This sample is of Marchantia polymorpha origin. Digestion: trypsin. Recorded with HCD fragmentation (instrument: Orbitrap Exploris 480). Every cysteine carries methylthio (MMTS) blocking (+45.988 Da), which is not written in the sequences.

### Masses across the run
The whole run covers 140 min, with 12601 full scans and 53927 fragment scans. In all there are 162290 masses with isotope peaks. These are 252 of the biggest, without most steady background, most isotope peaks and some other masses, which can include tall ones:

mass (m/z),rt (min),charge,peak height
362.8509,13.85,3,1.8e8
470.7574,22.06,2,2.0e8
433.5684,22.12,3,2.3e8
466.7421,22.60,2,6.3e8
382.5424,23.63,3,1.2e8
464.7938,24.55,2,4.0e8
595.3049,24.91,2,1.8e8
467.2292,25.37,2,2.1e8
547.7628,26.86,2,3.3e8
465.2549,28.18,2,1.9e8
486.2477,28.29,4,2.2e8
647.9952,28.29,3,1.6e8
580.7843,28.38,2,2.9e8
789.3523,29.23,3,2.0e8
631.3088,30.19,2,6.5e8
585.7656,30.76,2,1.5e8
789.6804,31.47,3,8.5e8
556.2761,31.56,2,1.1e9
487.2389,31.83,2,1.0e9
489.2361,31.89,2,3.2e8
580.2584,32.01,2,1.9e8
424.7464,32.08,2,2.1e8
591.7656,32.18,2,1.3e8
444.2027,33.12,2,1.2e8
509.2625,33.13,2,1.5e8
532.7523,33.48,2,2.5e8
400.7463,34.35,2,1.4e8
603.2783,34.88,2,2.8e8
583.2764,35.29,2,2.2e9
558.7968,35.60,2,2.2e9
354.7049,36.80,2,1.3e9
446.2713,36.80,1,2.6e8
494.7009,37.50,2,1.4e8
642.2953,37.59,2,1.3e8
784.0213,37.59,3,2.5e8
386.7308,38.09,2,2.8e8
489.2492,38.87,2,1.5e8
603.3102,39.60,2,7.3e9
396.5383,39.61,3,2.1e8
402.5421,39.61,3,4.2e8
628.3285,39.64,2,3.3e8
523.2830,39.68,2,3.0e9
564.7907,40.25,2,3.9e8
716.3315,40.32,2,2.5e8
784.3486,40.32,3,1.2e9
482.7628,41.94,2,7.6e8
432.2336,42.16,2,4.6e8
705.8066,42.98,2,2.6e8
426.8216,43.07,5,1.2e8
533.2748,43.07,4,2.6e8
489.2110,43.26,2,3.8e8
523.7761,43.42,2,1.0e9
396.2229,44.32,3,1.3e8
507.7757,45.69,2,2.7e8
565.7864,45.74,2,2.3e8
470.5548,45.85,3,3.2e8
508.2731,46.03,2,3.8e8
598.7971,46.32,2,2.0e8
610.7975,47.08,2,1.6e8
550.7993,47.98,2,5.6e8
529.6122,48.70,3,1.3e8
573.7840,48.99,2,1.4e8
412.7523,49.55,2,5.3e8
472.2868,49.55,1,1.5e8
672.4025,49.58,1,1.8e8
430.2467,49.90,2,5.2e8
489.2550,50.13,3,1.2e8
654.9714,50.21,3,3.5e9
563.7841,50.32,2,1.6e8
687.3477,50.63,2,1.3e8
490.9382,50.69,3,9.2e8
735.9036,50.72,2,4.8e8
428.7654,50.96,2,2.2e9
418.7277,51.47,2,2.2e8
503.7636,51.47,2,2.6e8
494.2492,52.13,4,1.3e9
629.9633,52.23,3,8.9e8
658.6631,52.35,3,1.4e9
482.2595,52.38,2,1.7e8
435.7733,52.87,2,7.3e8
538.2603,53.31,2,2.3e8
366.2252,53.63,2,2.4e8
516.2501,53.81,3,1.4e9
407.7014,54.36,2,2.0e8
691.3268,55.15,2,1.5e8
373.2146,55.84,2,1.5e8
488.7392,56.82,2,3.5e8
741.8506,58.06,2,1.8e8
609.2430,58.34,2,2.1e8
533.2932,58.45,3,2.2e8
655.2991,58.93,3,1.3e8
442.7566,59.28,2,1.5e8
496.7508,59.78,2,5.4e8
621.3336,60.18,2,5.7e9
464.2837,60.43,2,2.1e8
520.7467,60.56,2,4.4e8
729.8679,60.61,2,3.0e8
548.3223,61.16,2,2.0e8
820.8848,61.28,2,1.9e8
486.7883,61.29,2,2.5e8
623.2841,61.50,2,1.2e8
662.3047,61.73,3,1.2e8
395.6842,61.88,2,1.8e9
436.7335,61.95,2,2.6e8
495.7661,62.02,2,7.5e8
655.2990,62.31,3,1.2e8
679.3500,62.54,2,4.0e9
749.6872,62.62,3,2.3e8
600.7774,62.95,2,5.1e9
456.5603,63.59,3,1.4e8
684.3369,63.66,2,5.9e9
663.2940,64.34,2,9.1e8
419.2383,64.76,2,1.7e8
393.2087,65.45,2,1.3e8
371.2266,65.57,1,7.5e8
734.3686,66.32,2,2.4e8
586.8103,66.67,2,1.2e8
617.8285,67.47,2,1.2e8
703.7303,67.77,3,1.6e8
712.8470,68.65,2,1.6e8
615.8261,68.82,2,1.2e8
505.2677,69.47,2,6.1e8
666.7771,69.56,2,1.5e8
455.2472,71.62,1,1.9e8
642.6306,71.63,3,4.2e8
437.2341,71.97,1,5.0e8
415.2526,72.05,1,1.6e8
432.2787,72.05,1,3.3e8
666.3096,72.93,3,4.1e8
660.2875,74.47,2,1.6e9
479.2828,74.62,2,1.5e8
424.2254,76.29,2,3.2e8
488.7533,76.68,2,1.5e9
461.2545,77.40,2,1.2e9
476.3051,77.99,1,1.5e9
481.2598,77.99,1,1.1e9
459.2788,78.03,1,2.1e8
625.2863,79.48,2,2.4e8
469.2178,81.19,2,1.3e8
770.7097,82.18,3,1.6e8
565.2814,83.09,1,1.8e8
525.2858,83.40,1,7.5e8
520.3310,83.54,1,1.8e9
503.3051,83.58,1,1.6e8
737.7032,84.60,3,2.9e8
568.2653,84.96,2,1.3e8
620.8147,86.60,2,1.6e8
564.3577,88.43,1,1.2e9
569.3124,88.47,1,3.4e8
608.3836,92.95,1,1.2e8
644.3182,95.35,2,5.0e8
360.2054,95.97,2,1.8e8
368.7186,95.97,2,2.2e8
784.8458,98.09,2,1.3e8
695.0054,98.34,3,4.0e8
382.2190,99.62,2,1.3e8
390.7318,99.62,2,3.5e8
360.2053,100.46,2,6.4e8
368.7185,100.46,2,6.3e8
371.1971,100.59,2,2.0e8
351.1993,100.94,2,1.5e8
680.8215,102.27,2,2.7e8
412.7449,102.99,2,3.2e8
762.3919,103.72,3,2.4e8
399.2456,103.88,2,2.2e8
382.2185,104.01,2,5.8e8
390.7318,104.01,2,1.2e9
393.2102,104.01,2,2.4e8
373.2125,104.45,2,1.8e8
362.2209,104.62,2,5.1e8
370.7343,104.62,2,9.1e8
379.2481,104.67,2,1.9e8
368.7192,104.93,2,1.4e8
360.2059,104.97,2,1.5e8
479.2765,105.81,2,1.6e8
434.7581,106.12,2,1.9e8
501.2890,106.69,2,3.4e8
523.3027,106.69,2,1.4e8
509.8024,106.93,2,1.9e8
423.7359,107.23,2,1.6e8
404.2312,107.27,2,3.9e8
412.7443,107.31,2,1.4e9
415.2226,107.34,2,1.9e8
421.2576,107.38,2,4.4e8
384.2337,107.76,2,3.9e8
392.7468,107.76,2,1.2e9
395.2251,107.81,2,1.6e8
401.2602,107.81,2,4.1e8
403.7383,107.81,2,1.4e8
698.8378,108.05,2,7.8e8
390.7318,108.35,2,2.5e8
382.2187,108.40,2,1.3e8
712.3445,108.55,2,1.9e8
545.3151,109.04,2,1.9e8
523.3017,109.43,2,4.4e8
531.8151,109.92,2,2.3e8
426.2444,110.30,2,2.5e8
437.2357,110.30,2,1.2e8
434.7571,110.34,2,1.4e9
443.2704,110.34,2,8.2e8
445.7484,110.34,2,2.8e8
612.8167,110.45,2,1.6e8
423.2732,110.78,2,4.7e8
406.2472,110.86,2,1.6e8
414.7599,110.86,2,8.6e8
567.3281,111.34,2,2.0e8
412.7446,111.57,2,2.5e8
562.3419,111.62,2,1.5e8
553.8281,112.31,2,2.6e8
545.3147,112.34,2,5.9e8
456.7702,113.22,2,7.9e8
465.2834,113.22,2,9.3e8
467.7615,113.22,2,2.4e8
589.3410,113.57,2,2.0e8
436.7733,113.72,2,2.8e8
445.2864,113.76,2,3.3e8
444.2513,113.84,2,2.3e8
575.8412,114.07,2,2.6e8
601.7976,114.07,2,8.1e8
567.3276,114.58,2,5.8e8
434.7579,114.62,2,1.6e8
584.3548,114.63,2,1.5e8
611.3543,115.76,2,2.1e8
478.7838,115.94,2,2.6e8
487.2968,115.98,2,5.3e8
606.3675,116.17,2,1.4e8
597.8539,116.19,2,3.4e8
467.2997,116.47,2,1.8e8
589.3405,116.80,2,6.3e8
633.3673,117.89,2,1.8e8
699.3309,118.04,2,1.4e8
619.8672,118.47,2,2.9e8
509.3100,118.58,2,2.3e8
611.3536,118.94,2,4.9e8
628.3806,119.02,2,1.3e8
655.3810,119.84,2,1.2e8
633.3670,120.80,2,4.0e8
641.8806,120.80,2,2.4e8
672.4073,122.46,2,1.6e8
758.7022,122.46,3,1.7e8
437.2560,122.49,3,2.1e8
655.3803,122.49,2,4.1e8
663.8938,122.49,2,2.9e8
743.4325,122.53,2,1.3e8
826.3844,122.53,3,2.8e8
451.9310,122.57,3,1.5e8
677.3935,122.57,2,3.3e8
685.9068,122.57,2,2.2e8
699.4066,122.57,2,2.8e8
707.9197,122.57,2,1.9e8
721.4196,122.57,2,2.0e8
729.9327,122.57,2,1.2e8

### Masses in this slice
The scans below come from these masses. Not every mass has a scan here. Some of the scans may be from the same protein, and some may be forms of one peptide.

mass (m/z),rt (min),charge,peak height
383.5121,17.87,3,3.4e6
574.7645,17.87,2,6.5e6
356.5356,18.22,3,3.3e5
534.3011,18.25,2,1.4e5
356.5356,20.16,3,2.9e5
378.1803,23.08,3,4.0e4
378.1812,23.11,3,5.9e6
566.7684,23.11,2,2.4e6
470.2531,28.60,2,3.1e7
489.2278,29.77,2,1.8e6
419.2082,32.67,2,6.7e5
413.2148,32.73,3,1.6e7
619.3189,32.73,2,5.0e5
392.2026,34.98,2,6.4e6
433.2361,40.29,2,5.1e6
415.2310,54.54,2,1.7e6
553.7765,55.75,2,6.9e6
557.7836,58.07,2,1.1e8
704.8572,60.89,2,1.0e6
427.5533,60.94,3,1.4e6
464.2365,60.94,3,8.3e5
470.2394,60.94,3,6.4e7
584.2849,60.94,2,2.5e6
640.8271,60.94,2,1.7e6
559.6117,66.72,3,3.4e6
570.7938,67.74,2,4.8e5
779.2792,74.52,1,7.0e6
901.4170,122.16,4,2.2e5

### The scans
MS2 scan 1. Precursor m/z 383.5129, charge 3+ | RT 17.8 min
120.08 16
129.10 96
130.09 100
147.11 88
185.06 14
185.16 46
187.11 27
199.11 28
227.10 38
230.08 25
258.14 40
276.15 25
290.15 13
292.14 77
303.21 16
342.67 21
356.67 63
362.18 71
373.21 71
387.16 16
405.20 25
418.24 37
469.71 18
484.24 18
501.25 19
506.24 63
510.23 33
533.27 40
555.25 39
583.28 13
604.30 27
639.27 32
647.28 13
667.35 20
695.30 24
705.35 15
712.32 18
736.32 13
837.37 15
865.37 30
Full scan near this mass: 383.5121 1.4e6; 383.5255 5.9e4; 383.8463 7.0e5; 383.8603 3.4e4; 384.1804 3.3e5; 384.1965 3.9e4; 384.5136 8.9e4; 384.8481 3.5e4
What each peak is: 130.09 y1-NH3, 129.10 y1-H2O, 147.11 y1, 362.18 p-CH4SO+++, 373.21 y3, 258.14 y2-H2O, 187.11 y3++, 276.15 y2, 501.25 y8++, 484.24 y4-H2O, 712.32 b6-CH4SO, 387.16 int. RDD, 647.28 b5, 583.28 b5-CH4SO
Candidate peptides:
  M[+15.9949]LRDDEPEK	0.99
Protein: Large ribosomal subunit protein uL18 C-terminal eukaryotes domain-containing protein (AXG93_406s1560, A0A176VBC0)

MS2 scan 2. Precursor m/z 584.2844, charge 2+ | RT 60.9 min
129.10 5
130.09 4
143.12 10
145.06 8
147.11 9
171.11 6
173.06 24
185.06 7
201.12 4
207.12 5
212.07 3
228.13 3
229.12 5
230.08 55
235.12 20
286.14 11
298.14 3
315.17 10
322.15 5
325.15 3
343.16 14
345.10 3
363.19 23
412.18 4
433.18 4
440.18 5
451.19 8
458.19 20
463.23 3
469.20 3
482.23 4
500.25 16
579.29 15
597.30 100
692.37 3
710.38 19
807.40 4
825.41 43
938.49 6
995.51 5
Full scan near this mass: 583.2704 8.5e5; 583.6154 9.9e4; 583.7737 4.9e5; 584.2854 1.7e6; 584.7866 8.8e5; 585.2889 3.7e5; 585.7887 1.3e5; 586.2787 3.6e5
What each peak is: 597.30 y5, 230.08 b3, 825.41 y7, 173.06 b2, 363.19 y3, 458.19 b5, 235.12 int. PH, 710.38 y6, 500.25 y4, 579.29 y5-H2O, 343.16 b4, 286.14 int. GLD, 143.12 int. GL-CO, 315.17 a4, 147.11 y1, 145.06 a2, 451.19 int. PHSE, 171.11 int. GL, 938.49 y8, 440.18 b5-H2O, 995.51 y9, 207.12 int. PH-CO, 229.12 int. LD, 129.10 y1-H2O, 322.15 int. PHS, 807.40 y7-H2O, 130.09 y1-NH3, 201.12 int. LD-CO, 482.23 y4-H2O, 228.13 int. GGL, 463.23 int. DIPH, 212.07 b3-H2O, 692.37 y6-H2O, 325.15 b4-H2O
Candidate peptides:
  DGGLDIPHSEK	0.99
Protein: Large ribosomal subunit protein uL18 C-terminal eukaryotes domain-containing protein (AXG93_406s1560, A0A176VBC0)

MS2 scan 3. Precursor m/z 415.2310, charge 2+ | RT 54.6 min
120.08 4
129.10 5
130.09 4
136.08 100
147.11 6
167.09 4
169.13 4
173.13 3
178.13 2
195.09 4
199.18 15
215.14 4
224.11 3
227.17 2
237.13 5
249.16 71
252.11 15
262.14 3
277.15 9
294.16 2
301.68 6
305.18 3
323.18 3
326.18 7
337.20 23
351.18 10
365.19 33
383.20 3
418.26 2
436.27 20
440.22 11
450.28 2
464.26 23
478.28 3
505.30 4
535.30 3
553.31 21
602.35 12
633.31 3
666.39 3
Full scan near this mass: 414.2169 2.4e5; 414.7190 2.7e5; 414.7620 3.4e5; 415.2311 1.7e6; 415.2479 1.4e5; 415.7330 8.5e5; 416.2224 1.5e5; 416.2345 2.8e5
What each peak is: 136.08 imm. Y, 249.16 a2, 365.19 y4-H2O, 553.31 y6, 199.18 int. IL-CO, 252.11 int. GGH, 440.22 y5, 351.18 int. GGHV, 277.15 b2, 326.18 y3, 237.13 int. HV, 195.09 int. GH, 167.09 int. GH-CO, 666.39 y7, 383.20 y4, 294.16 int. GHV, 227.17 int. IL
Candidate peptides:
  YILGGHVA	0.90
Protein: Large ribosomal subunit protein uL18 C-terminal eukaryotes domain-containing protein (AXG93_406s1560, A0A176VBC0)

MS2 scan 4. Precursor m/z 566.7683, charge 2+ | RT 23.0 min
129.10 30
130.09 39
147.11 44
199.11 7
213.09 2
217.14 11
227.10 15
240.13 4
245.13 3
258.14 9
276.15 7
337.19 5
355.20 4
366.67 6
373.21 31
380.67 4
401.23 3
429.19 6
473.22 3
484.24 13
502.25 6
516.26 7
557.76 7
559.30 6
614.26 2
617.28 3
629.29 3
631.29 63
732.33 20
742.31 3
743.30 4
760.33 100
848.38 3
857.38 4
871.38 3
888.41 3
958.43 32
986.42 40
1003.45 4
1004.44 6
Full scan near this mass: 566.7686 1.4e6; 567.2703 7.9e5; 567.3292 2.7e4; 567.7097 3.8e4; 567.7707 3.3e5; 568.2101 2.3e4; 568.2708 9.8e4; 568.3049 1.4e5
Compared with scan 1, the neutral mass is about 15.99 Da lighter. Shared peaks include scan 1's y1, y2 and y3. Moved by the same mass: scan 1's b5 to 631.29.
What each peak is: 760.33 b6, 631.29 b5, 147.11 y1, 986.42 b8, 130.09 y1-NH3, 958.43 a8, 373.21 y3, 129.10 y1-H2O, 732.33 a6, 227.10 int. EP, 484.24 y4-H2O, 217.14 a2, 258.14 y2-H2O, 199.11 int. EP-CO, 557.76 p-H2O++, 276.15 y2, 516.26 b4, 502.25 y4, 429.19 b7++, 380.67 b6++, 857.38 b7, 743.30 b6-NH3, 355.20 y3-H2O, 401.23 b3, 245.13 b2, 888.41 y7, 617.28 y5, 742.31 b6-H2O, 871.38 y7-NH3, 614.26 b5-NH3
Candidate peptides:
  MLRDDEPEK	0.99
Protein: Large ribosomal subunit protein uL18 C-terminal eukaryotes domain-containing protein (AXG93_406s1560, A0A176VBC0)

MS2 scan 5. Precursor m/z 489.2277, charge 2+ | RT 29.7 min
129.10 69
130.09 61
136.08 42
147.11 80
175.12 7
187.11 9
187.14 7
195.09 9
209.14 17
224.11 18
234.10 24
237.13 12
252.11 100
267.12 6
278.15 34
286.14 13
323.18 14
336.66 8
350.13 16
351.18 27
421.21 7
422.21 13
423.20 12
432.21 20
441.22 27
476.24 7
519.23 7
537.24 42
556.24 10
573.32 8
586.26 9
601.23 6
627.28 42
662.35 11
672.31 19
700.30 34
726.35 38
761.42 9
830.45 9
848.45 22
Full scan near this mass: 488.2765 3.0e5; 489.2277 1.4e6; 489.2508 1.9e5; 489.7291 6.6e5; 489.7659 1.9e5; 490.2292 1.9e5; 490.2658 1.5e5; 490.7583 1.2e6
What each peak is: 252.11 b3, 147.11 y1, 129.10 y1-H2O, 130.09 y1-NH3, 537.24 b6, 627.28 y5, 136.08 imm. Y, 726.35 y6, 278.15 y2, 700.30 b7, 441.22 y3, 351.18 b4, 234.10 b3-H2O, 432.21 y7++, 672.31 a7, 224.11 a3, 209.14 int. HV-CO, 350.13 int. ADY, 323.18 a4, 422.21 b5, 286.14 int. VAD, 237.13 int. HV, 423.20 y7-H2O++, 556.24 y4, 195.09 int. GH, 519.23 b6-H2O
Candidate peptides:
  GGHVADYMK	0.99
Protein: Large ribosomal subunit protein uL18 C-terminal eukaryotes domain-containing protein (AXG93_406s1560, A0A176VBC0)

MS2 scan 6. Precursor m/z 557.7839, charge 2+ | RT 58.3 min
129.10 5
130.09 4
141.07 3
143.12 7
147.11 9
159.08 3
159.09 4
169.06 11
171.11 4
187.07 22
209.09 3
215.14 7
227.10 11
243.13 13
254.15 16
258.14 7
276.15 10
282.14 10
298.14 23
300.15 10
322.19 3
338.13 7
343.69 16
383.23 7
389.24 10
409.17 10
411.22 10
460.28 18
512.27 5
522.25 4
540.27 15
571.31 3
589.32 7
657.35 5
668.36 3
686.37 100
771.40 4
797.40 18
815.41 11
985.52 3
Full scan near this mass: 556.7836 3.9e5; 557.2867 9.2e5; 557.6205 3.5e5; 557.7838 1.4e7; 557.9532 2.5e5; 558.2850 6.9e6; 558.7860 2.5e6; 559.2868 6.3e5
What each peak is: 686.37 y6, 298.14 int. PEA, 187.07 b2, 460.28 y4, 797.40 y7-H2O, 343.69 y6++, 540.27 int. PEALE, 243.13 int. LE, 815.41 y7, 169.06 b2-H2O, 227.10 int. EP, 411.22 int. PEAL, 389.24 y3, 282.14 b3-H2O, 300.15 b3, 276.15 y2, 147.11 y1, 589.32 y5, 258.14 y2-H2O, 143.12 int. GL-CO, 215.14 int. LE-CO, 129.10 y1-H2O, 171.11 int. GL, 130.09 y1-NH3, 209.09 int. EP-H2O, 159.08 a2, 985.52 y9, 571.31 y5-H2O, 668.36 y6-H2O
Candidate peptides:
  EGLEPEALEK	0.99
Protein: Large ribosomal subunit protein uL18 C-terminal eukaryotes domain-containing protein (AXG93_406s1560, A0A176VBC0)

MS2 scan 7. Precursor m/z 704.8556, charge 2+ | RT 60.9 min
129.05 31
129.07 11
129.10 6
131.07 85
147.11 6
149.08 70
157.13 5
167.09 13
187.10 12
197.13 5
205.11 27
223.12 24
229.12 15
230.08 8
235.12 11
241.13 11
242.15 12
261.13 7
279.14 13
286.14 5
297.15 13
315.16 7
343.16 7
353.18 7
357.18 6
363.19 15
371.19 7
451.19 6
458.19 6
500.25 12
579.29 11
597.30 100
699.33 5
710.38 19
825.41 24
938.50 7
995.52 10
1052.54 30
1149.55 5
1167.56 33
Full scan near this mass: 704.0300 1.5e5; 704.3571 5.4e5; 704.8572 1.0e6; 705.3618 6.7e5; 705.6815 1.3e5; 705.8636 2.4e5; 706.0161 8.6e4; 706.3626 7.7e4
Compared with scan 2, this peptide measures about 241.14 Da heavier. Shared peaks include scan 2's y1, y3, y4, y5, y6, y7, y8 and y9. Shifted by that mass: scan 2's b5 to 699.33 (b8 here).
What each peak is: 597.30 y5, 1167.56 y11, 1052.54 y10, 825.41 y7, 710.38 y6, 229.12 int. LD, 363.19 y3, 242.15 b3, 500.25 y4, 129.07 b2, 235.12 int. PH, 579.29 y5-H2O, 995.52 y9, 230.08 int. DGG, 343.16 int. LDGG, 938.50 y8, 147.11 y1, 451.19 int. PHSE, 129.10 y1-H2O, 357.18 b4, 1149.55 y11-H2O, 699.33 b8, 286.14 int. LDG
Candidate peptides:
  GALDGGLDIPHSEK	0.99
Protein: Large ribosomal subunit protein uL18 C-terminal eukaryotes domain-containing protein (AXG93_406s1560, A0A176VBC0)

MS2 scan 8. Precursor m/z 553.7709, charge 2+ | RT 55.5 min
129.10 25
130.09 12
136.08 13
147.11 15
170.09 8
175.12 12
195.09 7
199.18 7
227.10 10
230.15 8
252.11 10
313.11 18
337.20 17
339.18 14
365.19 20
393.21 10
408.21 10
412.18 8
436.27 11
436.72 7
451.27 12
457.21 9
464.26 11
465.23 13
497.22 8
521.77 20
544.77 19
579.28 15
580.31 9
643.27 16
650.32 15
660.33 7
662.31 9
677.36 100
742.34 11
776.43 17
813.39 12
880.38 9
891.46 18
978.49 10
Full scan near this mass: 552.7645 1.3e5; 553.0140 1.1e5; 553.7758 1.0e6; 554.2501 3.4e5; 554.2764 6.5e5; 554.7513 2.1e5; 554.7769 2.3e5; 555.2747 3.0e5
What each peak is: 129.10 y1-H2O, 365.19 b4, 521.77 p-CH4SO++, 337.20 a4, 643.27 y5, 650.32 b7, 579.28 y5-CH4SO, 147.11 y1, 465.23 y9-CH4SO++, 136.08 imm. Y, 130.09 y1-NH3, 813.39 b8, 464.26 b5, 436.27 a5, 742.34 y6, 252.11 int. GGH, 393.21 y3-CH4SO, 457.21 y3, 497.22 y9++, 230.15 y2-CH4SO
Candidate peptides:
  LGGHVADYM[+15.9949]K	0.85
Protein: Large ribosomal subunit protein uL18 C-terminal eukaryotes domain-containing protein (AXG93_406s1560, A0A176VBC0)
Another precursor seems to contribute: QSDVPEIYR (2+, m/z 553.78): 175.12 y1, 451.27 y3, 677.36 y5, 776.43 y6, 891.46 y7, 978.49 y8

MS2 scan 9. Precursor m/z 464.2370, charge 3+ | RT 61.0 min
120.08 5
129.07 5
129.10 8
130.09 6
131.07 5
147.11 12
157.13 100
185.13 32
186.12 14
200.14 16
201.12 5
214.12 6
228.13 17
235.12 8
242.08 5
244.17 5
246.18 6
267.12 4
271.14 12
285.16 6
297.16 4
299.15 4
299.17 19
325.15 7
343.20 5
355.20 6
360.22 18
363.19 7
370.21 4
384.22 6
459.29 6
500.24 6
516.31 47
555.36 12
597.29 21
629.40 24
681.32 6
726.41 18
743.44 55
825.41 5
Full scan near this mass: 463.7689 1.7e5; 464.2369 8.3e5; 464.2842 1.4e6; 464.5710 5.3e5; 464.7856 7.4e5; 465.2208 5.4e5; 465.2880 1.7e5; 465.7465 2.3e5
What each peak is: 597.29 y5, 147.11 y1, 129.10 y1-H2O, 363.19 y3, 130.09 y1-NH3, 500.24 y4, 681.32 b8, 825.41 y7, 129.07 b2, 299.15 y5++
Candidate peptides:
  GALD[-18.0106]GGLDIPHSEK	0.35
Protein: Large ribosomal subunit protein uL18 C-terminal eukaryotes domain-containing protein (AXG93_406s1560, A0A176VBC0), if the peptide is right

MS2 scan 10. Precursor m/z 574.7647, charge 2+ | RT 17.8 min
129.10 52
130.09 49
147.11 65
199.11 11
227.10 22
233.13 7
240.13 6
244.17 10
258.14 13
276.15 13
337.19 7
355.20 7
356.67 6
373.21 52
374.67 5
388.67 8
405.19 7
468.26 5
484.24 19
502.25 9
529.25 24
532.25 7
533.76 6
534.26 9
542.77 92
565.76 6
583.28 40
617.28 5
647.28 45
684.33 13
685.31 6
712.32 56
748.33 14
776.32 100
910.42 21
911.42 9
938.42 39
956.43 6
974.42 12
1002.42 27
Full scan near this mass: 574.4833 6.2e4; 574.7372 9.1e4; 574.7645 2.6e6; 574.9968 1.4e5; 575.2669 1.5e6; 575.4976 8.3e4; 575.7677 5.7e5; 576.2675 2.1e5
Same neutral mass as scan 1, at another charge and at about the same time. Shared peaks include that scan's b5, y1, y2 and y3.
What each peak is: 776.32 b6, 542.77 p-CH4SO++, 147.11 y1, 712.32 b6-CH4SO, 373.21 y3, 129.10 y1-H2O, 130.09 y1-NH3, 647.28 b5, 583.28 b5-CH4SO, 938.42 b8-CH4SO, 1002.42 b8, 227.10 int. EP, 484.24 y4-H2O, 748.33 a6, 258.14 y2-H2O, 276.15 y2, 974.42 a8, 199.11 int. EP-CO, 502.25 y4, 388.67 b6++, 532.25 b4, 233.13 a2, 355.20 y3-H2O, 565.76 p-H2O++, 617.28 y5, 468.26 b4-CH4SO
Candidate peptides:
  M[+15.9949]LRDDEPEK	0.99
Protein: Large ribosomal subunit protein uL18 C-terminal eukaryotes domain-containing protein (AXG93_406s1560, A0A176VBC0)

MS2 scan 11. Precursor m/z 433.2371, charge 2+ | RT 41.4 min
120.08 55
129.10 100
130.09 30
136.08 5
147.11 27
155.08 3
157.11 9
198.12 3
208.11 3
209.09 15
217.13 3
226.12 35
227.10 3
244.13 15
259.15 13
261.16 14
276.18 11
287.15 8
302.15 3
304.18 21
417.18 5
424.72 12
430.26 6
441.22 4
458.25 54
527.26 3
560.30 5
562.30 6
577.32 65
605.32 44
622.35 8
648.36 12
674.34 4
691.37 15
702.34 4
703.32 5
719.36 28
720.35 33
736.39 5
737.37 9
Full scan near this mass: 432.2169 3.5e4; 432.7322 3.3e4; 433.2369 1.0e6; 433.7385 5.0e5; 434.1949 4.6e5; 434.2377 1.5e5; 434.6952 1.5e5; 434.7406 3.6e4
What each peak is: 129.10 y1-H2O, 577.32 a5, 120.08 imm. F, 458.25 b4, 605.32 b5, 130.09 y1-NH3, 719.36 b6, 147.11 y1, 304.18 b2, 691.37 a6, 244.13 y2-NH3, 261.16 y2, 424.72 p-NH3++, 276.18 a2, 287.15 b2-NH3, 430.26 a4, 562.30 y5, 441.22 b4-NH3, 702.34 b6-NH3, 302.15 int. FPG, 155.08 int. PG
Candidate peptides:
  RFPGFNK	0.99
Protein: Large ribosomal subunit protein uL18 C-terminal eukaryotes domain-containing protein (AXG93_406s1560, A0A176VBC0)

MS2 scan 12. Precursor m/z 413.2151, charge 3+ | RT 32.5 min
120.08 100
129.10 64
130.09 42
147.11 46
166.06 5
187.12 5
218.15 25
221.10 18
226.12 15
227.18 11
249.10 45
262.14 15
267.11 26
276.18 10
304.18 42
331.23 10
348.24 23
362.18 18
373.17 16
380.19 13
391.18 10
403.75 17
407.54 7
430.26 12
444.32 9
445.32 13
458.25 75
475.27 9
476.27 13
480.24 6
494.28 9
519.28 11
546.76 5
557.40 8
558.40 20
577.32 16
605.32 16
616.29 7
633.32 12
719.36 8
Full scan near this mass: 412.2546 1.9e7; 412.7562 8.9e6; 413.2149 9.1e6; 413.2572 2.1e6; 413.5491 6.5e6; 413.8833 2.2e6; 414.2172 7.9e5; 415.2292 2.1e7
Compared with scan 11, this peptide measures about 372.16 Da heavier. The peaks in common include scan 11's b2, b4, b5, b6 and y1. Moved by the same mass: scan 11's y2 to 633.32 (y5 here).
What each peak is: 120.08 imm. F, 458.25 b4, 129.10 y1-H2O, 147.11 y1, 130.09 y1-NH3, 304.18 b2, 577.32 a5, 373.17 y3-H2O, 605.32 b5, 262.14 y2, 633.32 y5, 430.26 a4, 519.28 y4, 276.18 a2, 391.18 y3, 719.36 b6, 407.54 p-NH3+++, 616.29 y5-NH3, 480.24 b8-NH3++
Candidate peptides:
  RFPGFNKEDK	0.99
Protein: Large ribosomal subunit protein uL18 C-terminal eukaryotes domain-containing protein (AXG93_406s1560, A0A176VBC0)
Another precursor seems to contribute: EHILLAK (2+, m/z 412.25): 218.15 y2, 267.11 b2, 331.23 y3, 380.19 b3, 444.32 y4, 557.40 y5

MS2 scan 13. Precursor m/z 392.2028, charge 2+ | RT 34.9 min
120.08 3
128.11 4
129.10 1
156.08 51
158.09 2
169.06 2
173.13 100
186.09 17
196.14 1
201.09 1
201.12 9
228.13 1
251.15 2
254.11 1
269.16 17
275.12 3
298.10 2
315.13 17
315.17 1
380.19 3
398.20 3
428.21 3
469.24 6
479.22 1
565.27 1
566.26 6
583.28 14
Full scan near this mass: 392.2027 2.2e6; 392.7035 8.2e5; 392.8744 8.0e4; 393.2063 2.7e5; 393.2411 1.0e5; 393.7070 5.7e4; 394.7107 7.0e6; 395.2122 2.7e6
What each peak is: 173.13 a2, 156.08 y1, 269.16 y2, 186.09 int. NA, 315.13 int. NAE, 583.28 y5, 201.12 b2, 469.24 y4, 566.26 y5-NH3, 398.20 y3, 380.19 y3-H2O, 428.21 int. LNAE, 251.15 y2-H2O, 158.09 int. NA-CO, 228.13 int. LN, 201.09 int. AE, 315.17 b3, 565.27 y5-H2O
Candidate peptides:
  SLNAEIH	0.99
Protein: Large ribosomal subunit protein uL18 C-terminal eukaryotes domain-containing protein (AXG93_406s1560, A0A176VBC0)

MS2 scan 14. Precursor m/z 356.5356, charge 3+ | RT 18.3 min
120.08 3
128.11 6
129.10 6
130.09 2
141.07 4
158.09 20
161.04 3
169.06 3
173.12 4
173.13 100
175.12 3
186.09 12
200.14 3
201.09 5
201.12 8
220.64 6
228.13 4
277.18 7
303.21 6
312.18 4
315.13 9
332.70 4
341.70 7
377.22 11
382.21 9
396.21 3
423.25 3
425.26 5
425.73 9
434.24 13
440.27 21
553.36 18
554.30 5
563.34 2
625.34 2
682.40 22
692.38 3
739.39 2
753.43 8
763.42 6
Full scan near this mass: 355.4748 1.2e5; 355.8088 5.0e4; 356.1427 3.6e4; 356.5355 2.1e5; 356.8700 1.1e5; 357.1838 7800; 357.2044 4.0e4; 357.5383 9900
Relative to scan 13, this peptide measures about 284.19 Da heavier. Recurring here: that scan's b2. Moved by the same mass: that scan's y1 to 440.27 (y3 here), y2 to 553.36 (y4 here), y3 to 682.40 (y5 here), y4 to 753.43 (y6 here).
What each peak is: 173.13 a2, 682.40 y5, 440.27 y3, 158.09 int. NA-CO, 553.36 y4, 434.24 y7++, 186.09 int. NA, 377.22 y6++, 425.73 y7-NH3++, 315.13 int. NAE, 201.12 b2, 753.43 y6, 341.70 y5++, 277.18 y4++, 129.10 y1-H2O, 220.64 y3++, 303.21 y2, 201.09 int. AE, 228.13 int. LN, 332.70 y5-H2O++, 423.25 y3-NH3, 200.14 int. LN-CO, 130.09 y1-NH3
Candidate peptides:
  SLNAEIHRK	0.99
Protein: Large ribosomal subunit protein uL18 C-terminal eukaryotes domain-containing protein (AXG93_406s1560, A0A176VBC0)

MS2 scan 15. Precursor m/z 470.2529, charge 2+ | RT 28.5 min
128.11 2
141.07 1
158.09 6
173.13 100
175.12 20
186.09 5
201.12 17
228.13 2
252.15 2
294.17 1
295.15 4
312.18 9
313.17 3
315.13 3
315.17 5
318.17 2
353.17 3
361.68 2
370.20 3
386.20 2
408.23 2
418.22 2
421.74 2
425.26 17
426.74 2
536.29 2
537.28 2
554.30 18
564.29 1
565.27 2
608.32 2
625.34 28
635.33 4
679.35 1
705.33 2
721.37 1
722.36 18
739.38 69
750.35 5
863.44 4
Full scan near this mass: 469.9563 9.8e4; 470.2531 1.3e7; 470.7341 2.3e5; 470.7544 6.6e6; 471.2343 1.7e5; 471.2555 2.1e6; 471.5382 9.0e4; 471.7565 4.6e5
Compared with scan 14, this peptide measures about 128.09 Da lighter. Recurring here: that scan's b2. Moved by the same mass: scan 14's y2 to 175.12 (y1 here), y3 to 312.18 (y2 here), y4 to 425.26 (y3 here), y5 to 554.30 (y4 here), y6 to 625.34 (y5 here).
What each peak is: 173.13 a2, 739.38 y6, 625.34 y5, 175.12 y1, 554.30 y4, 722.36 y6-NH3, 201.12 b2, 425.26 y3, 312.18 y2, 158.09 y1-NH3, 186.09 int. NA, 315.17 b3, 295.15 y2-NH3, 370.20 y6++, 315.13 int. NAE, 313.17 y5++, 361.68 y6-NH3++, 228.13 int. LN, 408.23 y3-NH3, 608.32 y5-NH3, 418.22 y7-NH3++, 386.20 b4, 536.29 y4-H2O, 537.28 y4-NH3, 426.74 y7++, 721.37 y6-H2O, 294.17 y2-H2O
Candidate peptides:
  SLNAEIHR	0.99
Protein: Large ribosomal subunit protein uL18 C-terminal eukaryotes domain-containing protein (AXG93_406s1560, A0A176VBC0)

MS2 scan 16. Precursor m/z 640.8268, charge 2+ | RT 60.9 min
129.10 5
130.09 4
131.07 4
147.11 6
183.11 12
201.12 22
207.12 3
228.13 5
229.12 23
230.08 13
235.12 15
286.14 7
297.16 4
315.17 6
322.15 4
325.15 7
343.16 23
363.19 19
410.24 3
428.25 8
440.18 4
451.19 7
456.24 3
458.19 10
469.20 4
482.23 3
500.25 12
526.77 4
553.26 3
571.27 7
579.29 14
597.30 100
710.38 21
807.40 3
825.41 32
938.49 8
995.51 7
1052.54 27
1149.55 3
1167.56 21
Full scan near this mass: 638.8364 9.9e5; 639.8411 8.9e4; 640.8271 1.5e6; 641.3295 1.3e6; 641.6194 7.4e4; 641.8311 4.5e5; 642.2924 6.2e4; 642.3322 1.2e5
Compared with scan 2, this peptide measures about 113.08 Da heavier. The two peak together, so the shorter may have broken off the longer in the ion source. Recurring here: that scan's y1, y3, y4, y5, y6, y7, y8 and y9. Shifted by that mass: that scan's b2 to 286.14 (b3 here), b3 to 343.16 (b4 here), b4 to 456.24 (b5 here), b5 to 571.27 (b6 here).
What each peak is: 597.30 y5, 825.41 y7, 1052.54 y10, 229.12 b2, 343.16 b4, 201.12 a2, 710.38 y6, 1167.56 y11, 363.19 y3, 235.12 int. PH, 579.29 y5-H2O, 230.08 int. DGG, 500.25 y4, 428.25 a5, 938.49 y8, 325.15 b4-H2O, 286.14 b3, 451.19 int. PHSE, 571.27 b6, 995.51 y9, 147.11 y1, 315.17 a4, 228.13 int. GGL, 129.10 y1-H2O, 322.15 int. PHS, 526.77 y10++, 130.09 y1-NH3, 553.26 b6-H2O, 807.40 y7-H2O, 456.24 b5, 1149.55 y11-H2O, 207.12 int. PH-CO, 482.23 y4-H2O
Candidate peptides:
  LDGGLDIPHSEK	0.99
Protein: Large ribosomal subunit protein uL18 C-terminal eukaryotes domain-containing protein (AXG93_406s1560, A0A176VBC0)

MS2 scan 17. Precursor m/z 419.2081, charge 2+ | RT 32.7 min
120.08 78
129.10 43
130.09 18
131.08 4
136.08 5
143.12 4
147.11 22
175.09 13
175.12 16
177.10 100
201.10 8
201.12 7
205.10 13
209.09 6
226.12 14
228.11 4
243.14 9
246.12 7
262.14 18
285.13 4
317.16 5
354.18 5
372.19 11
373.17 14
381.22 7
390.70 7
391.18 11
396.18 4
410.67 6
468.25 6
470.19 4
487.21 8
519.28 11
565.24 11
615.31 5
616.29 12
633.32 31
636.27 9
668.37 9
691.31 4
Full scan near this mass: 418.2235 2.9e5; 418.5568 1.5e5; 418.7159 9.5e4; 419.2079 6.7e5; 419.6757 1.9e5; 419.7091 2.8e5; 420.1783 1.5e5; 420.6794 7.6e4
Relative to scan 12, the neutral mass is about 400.22 Da lighter. The peaks in common include that scan's y1, y2, y3, y4 and y5. Shifted by that mass: that scan's b5 to 205.10 (b2 here).
What each peak is: 177.10 a2, 120.08 imm. F, 129.10 y1-H2O, 633.32 y5, 147.11 y1, 130.09 y1-NH3, 262.14 y2, 373.17 y3-H2O, 205.10 b2, 616.29 y5-NH3, 391.18 y3, 372.19 int. NKE, 519.28 y4, 243.14 int. NK, 487.21 int. NKED, 390.70 y6++, 317.16 y5++, 615.31 y5-H2O, 354.18 int. NKE-H2O, 691.31 b6
Candidate peptides:
  GFNKEDK	0.99
Protein: Large ribosomal subunit protein uL18 C-terminal eukaryotes domain-containing protein (AXG93_406s1560, A0A176VBC0)

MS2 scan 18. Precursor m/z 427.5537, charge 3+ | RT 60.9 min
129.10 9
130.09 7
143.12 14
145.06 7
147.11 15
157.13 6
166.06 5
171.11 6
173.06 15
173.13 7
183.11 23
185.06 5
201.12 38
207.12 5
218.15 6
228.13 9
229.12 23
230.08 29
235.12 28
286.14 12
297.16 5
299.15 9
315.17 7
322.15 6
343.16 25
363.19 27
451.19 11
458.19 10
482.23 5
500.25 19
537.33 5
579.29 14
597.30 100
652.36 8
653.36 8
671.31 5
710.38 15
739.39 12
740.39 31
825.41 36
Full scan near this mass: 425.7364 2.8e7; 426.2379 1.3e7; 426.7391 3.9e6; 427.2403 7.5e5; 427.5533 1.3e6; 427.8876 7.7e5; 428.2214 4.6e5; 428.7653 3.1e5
The same neutral mass as scan 16, in a different charge state and at about the same time. Recurring here: that scan's b3, b4, y1, y3, y4, y5, y6 and y7.
What each peak is: 597.30 y5, 201.12 a2, 825.41 y7, 230.08 int. DGG, 235.12 int. PH, 363.19 y3, 343.16 b4, 229.12 b2, 500.25 y4, 710.38 y6, 147.11 y1, 173.06 int. DG, 143.12 int. GL-CO, 579.29 y5-H2O, 286.14 b3, 451.19 int. PHSE, 129.10 y1-H2O, 299.15 y5++, 228.13 int. GGL, 145.06 int. DG-CO, 315.17 a4, 130.09 y1-NH3, 171.11 int. GL, 322.15 int. PHS, 482.23 y4-H2O, 207.12 int. PH-CO
Candidate peptides:
  LDGGLDIPHSEK	0.99
Protein: Large ribosomal subunit protein uL18 C-terminal eukaryotes domain-containing protein (AXG93_406s1560, A0A176VBC0)

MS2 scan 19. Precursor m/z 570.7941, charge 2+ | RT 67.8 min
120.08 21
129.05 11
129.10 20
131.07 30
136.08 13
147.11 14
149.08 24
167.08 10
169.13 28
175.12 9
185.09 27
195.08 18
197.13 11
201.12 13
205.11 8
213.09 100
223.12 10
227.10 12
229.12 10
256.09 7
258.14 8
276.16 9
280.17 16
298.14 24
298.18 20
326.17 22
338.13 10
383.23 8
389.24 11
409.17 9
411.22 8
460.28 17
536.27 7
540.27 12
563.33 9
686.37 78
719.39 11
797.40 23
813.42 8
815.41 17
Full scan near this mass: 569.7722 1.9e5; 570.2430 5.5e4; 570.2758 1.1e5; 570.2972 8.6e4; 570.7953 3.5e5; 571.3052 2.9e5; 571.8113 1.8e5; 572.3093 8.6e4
Relative to scan 6, this peptide measures about 26.02 Da heavier. Shared peaks include that scan's y1, y2, y3, y4, y6 and y7. Shifted by that mass: that scan's b2 to 213.09, b3 to 326.17.
What each peak is: 213.09 b2, 686.37 y6, 185.09 a2, 298.14 int. PEA, 797.40 y7-H2O, 326.17 b3, 129.10 y1-H2O, 298.18 a3, 195.08 b2-H2O, 460.28 y4, 815.41 y7, 147.11 y1, 540.27 int. PEALE, 227.10 int. EP, 389.24 y3, 276.16 y2, 258.14 y2-H2O, 411.22 int. PEAL
Candidate peptides:
  [+26.0157]-EGLEPEALEK	0.90
Protein: Large ribosomal subunit protein uL18 C-terminal eukaryotes domain-containing protein (AXG93_406s1560, A0A176VBC0)

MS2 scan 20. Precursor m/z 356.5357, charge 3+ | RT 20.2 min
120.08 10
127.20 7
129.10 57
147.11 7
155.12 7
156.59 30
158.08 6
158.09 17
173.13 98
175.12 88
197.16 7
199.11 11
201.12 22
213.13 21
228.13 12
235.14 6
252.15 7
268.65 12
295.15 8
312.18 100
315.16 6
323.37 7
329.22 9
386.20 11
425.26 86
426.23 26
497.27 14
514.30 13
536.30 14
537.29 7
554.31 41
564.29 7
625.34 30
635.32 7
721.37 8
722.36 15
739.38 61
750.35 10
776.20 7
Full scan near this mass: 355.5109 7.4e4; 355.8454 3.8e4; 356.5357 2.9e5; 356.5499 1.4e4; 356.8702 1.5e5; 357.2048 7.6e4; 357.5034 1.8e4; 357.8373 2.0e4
Relative to scan 15, the neutral mass is about 128.09 Da heavier. Shared peaks include scan 15's y1, y2, y3, y4, y5 and y6. Moved by the same mass: that scan's b2 to 329.22 (b3 here), b4 to 514.30 (b5 here).
What each peak is: 312.18 y2, 173.13 int. SL-CO, 175.12 y1, 425.26 y3, 739.38 y6, 554.31 y4, 625.34 y5, 156.59 y2++, 426.23 b4-NH3, 201.12 int. SL, 213.13 y3++, 158.09 y1-NH3, 722.36 y6-NH3, 536.30 y4-H2O, 497.27 b5-NH3, 514.30 b5, 268.65 y4-H2O++, 228.13 int. LN, 386.20 int. SLNA, 199.11 b2-NH3, 329.22 b3, 295.15 y2-NH3, 721.37 y6-H2O, 315.16 int. SLN
Candidate peptides:
  KSLNAEIHR	0.99
Protein: Large ribosomal subunit protein uL18 C-terminal eukaryotes domain-containing protein (AXG93_406s1560, A0A176VBC0)

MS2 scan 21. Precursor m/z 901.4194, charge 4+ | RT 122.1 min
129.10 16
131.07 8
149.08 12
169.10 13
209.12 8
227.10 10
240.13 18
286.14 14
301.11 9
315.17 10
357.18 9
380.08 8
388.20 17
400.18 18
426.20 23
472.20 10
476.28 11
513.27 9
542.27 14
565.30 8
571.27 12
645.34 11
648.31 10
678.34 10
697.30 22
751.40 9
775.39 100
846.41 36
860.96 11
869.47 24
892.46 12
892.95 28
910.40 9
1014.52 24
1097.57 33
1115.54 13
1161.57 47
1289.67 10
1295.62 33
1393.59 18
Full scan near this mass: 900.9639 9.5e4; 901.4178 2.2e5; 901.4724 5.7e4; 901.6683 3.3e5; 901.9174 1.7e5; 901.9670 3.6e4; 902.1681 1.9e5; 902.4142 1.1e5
What each peak is: no ion series assigned
Candidate peptides: unassigned

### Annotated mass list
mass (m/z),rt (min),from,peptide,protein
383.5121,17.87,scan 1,M[+15.9949]LRDDEPEK,Large ribosomal subunit protein uL18 C-terminal eukaryotes domain-containing protein (A0A176VBC0)
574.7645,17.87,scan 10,M[+15.9949]LRDDEPEK,Large ribosomal subunit protein uL18 C-terminal eukaryotes domain-containing protein (A0A176VBC0)
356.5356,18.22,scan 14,SLNAEIHRK,Large ribosomal subunit protein uL18 C-terminal eukaryotes domain-containing protein (A0A176VBC0)
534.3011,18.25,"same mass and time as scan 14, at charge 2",SLNAEIHRK,Large ribosomal subunit protein uL18 C-terminal eukaryotes domain-containing protein (A0A176VBC0)
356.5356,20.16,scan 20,KSLNAEIHR,Large ribosomal subunit protein uL18 C-terminal eukaryotes domain-containing protein (A0A176VBC0)
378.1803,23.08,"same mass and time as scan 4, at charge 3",MLRDDEPEK,Large ribosomal subunit protein uL18 C-terminal eukaryotes domain-containing protein (A0A176VBC0)
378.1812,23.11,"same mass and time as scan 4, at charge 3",MLRDDEPEK,Large ribosomal subunit protein uL18 C-terminal eukaryotes domain-containing protein (A0A176VBC0)
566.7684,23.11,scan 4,MLRDDEPEK,Large ribosomal subunit protein uL18 C-terminal eukaryotes domain-containing protein (A0A176VBC0)
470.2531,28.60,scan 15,SLNAEIHR,Large ribosomal subunit protein uL18 C-terminal eukaryotes domain-containing protein (A0A176VBC0)
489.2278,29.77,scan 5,GGHVADYMK,Large ribosomal subunit protein uL18 C-terminal eukaryotes domain-containing protein (A0A176VBC0)
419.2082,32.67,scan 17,GFNKEDK,Large ribosomal subunit protein uL18 C-terminal eukaryotes domain-containing protein (A0A176VBC0)
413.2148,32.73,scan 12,RFPGFNKEDK,Large ribosomal subunit protein uL18 C-terminal eukaryotes domain-containing protein (A0A176VBC0)
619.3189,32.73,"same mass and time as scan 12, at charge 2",RFPGFNKEDK,Large ribosomal subunit protein uL18 C-terminal eukaryotes domain-containing protein (A0A176VBC0)
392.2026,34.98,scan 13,SLNAEIH,Large ribosomal subunit protein uL18 C-terminal eukaryotes domain-containing protein (A0A176VBC0)
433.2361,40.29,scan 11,RFPGFNK,Large ribosomal subunit protein uL18 C-terminal eukaryotes domain-containing protein (A0A176VBC0)
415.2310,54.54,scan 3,YILGGHVA,Large ribosomal subunit protein uL18 C-terminal eukaryotes domain-containing protein (A0A176VBC0)
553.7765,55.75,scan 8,LGGHVADYM[+15.9949]K,Large ribosomal subunit protein uL18 C-terminal eukaryotes domain-containing protein (A0A176VBC0)
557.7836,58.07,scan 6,EGLEPEALEK,Large ribosomal subunit protein uL18 C-terminal eukaryotes domain-containing protein (A0A176VBC0)
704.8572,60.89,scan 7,GALDGGLDIPHSEK,Large ribosomal subunit protein uL18 C-terminal eukaryotes domain-containing protein (A0A176VBC0)
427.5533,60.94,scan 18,LDGGLDIPHSEK,Large ribosomal subunit protein uL18 C-terminal eukaryotes domain-containing protein (A0A176VBC0)
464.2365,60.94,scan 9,GALD[-18.0106]GGLDIPHSEK (only a guess),"Large ribosomal subunit protein uL18 C-terminal eukaryotes domain-containing protein (A0A176VBC0), if the peptide is right"
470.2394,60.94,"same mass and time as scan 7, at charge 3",GALDGGLDIPHSEK,Large ribosomal subunit protein uL18 C-terminal eukaryotes domain-containing protein (A0A176VBC0)
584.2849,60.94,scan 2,DGGLDIPHSEK,Large ribosomal subunit protein uL18 C-terminal eukaryotes domain-containing protein (A0A176VBC0)
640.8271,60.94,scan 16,LDGGLDIPHSEK,Large ribosomal subunit protein uL18 C-terminal eukaryotes domain-containing protein (A0A176VBC0)
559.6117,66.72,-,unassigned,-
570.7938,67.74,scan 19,[+26.0157]-EGLEPEALEK,Large ribosomal subunit protein uL18 C-terminal eukaryotes domain-containing protein (A0A176VBC0)
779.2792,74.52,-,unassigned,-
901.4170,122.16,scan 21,unassigned,-

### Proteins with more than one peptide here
- Scans 1, 2, 3, 4, 5, 6, 7, 8, 10, 11, 12, 13, 14, 15, 16, 17, 18, 19 and 20: 15 peptides of Large ribosomal subunit protein uL18 C-terminal eukaryotes domain-containing protein (AXG93_406s1560, A0A176VBC0). These scans cover residues 188-241 and 252-261 of its 318 residues. Scan 9 may belong here too.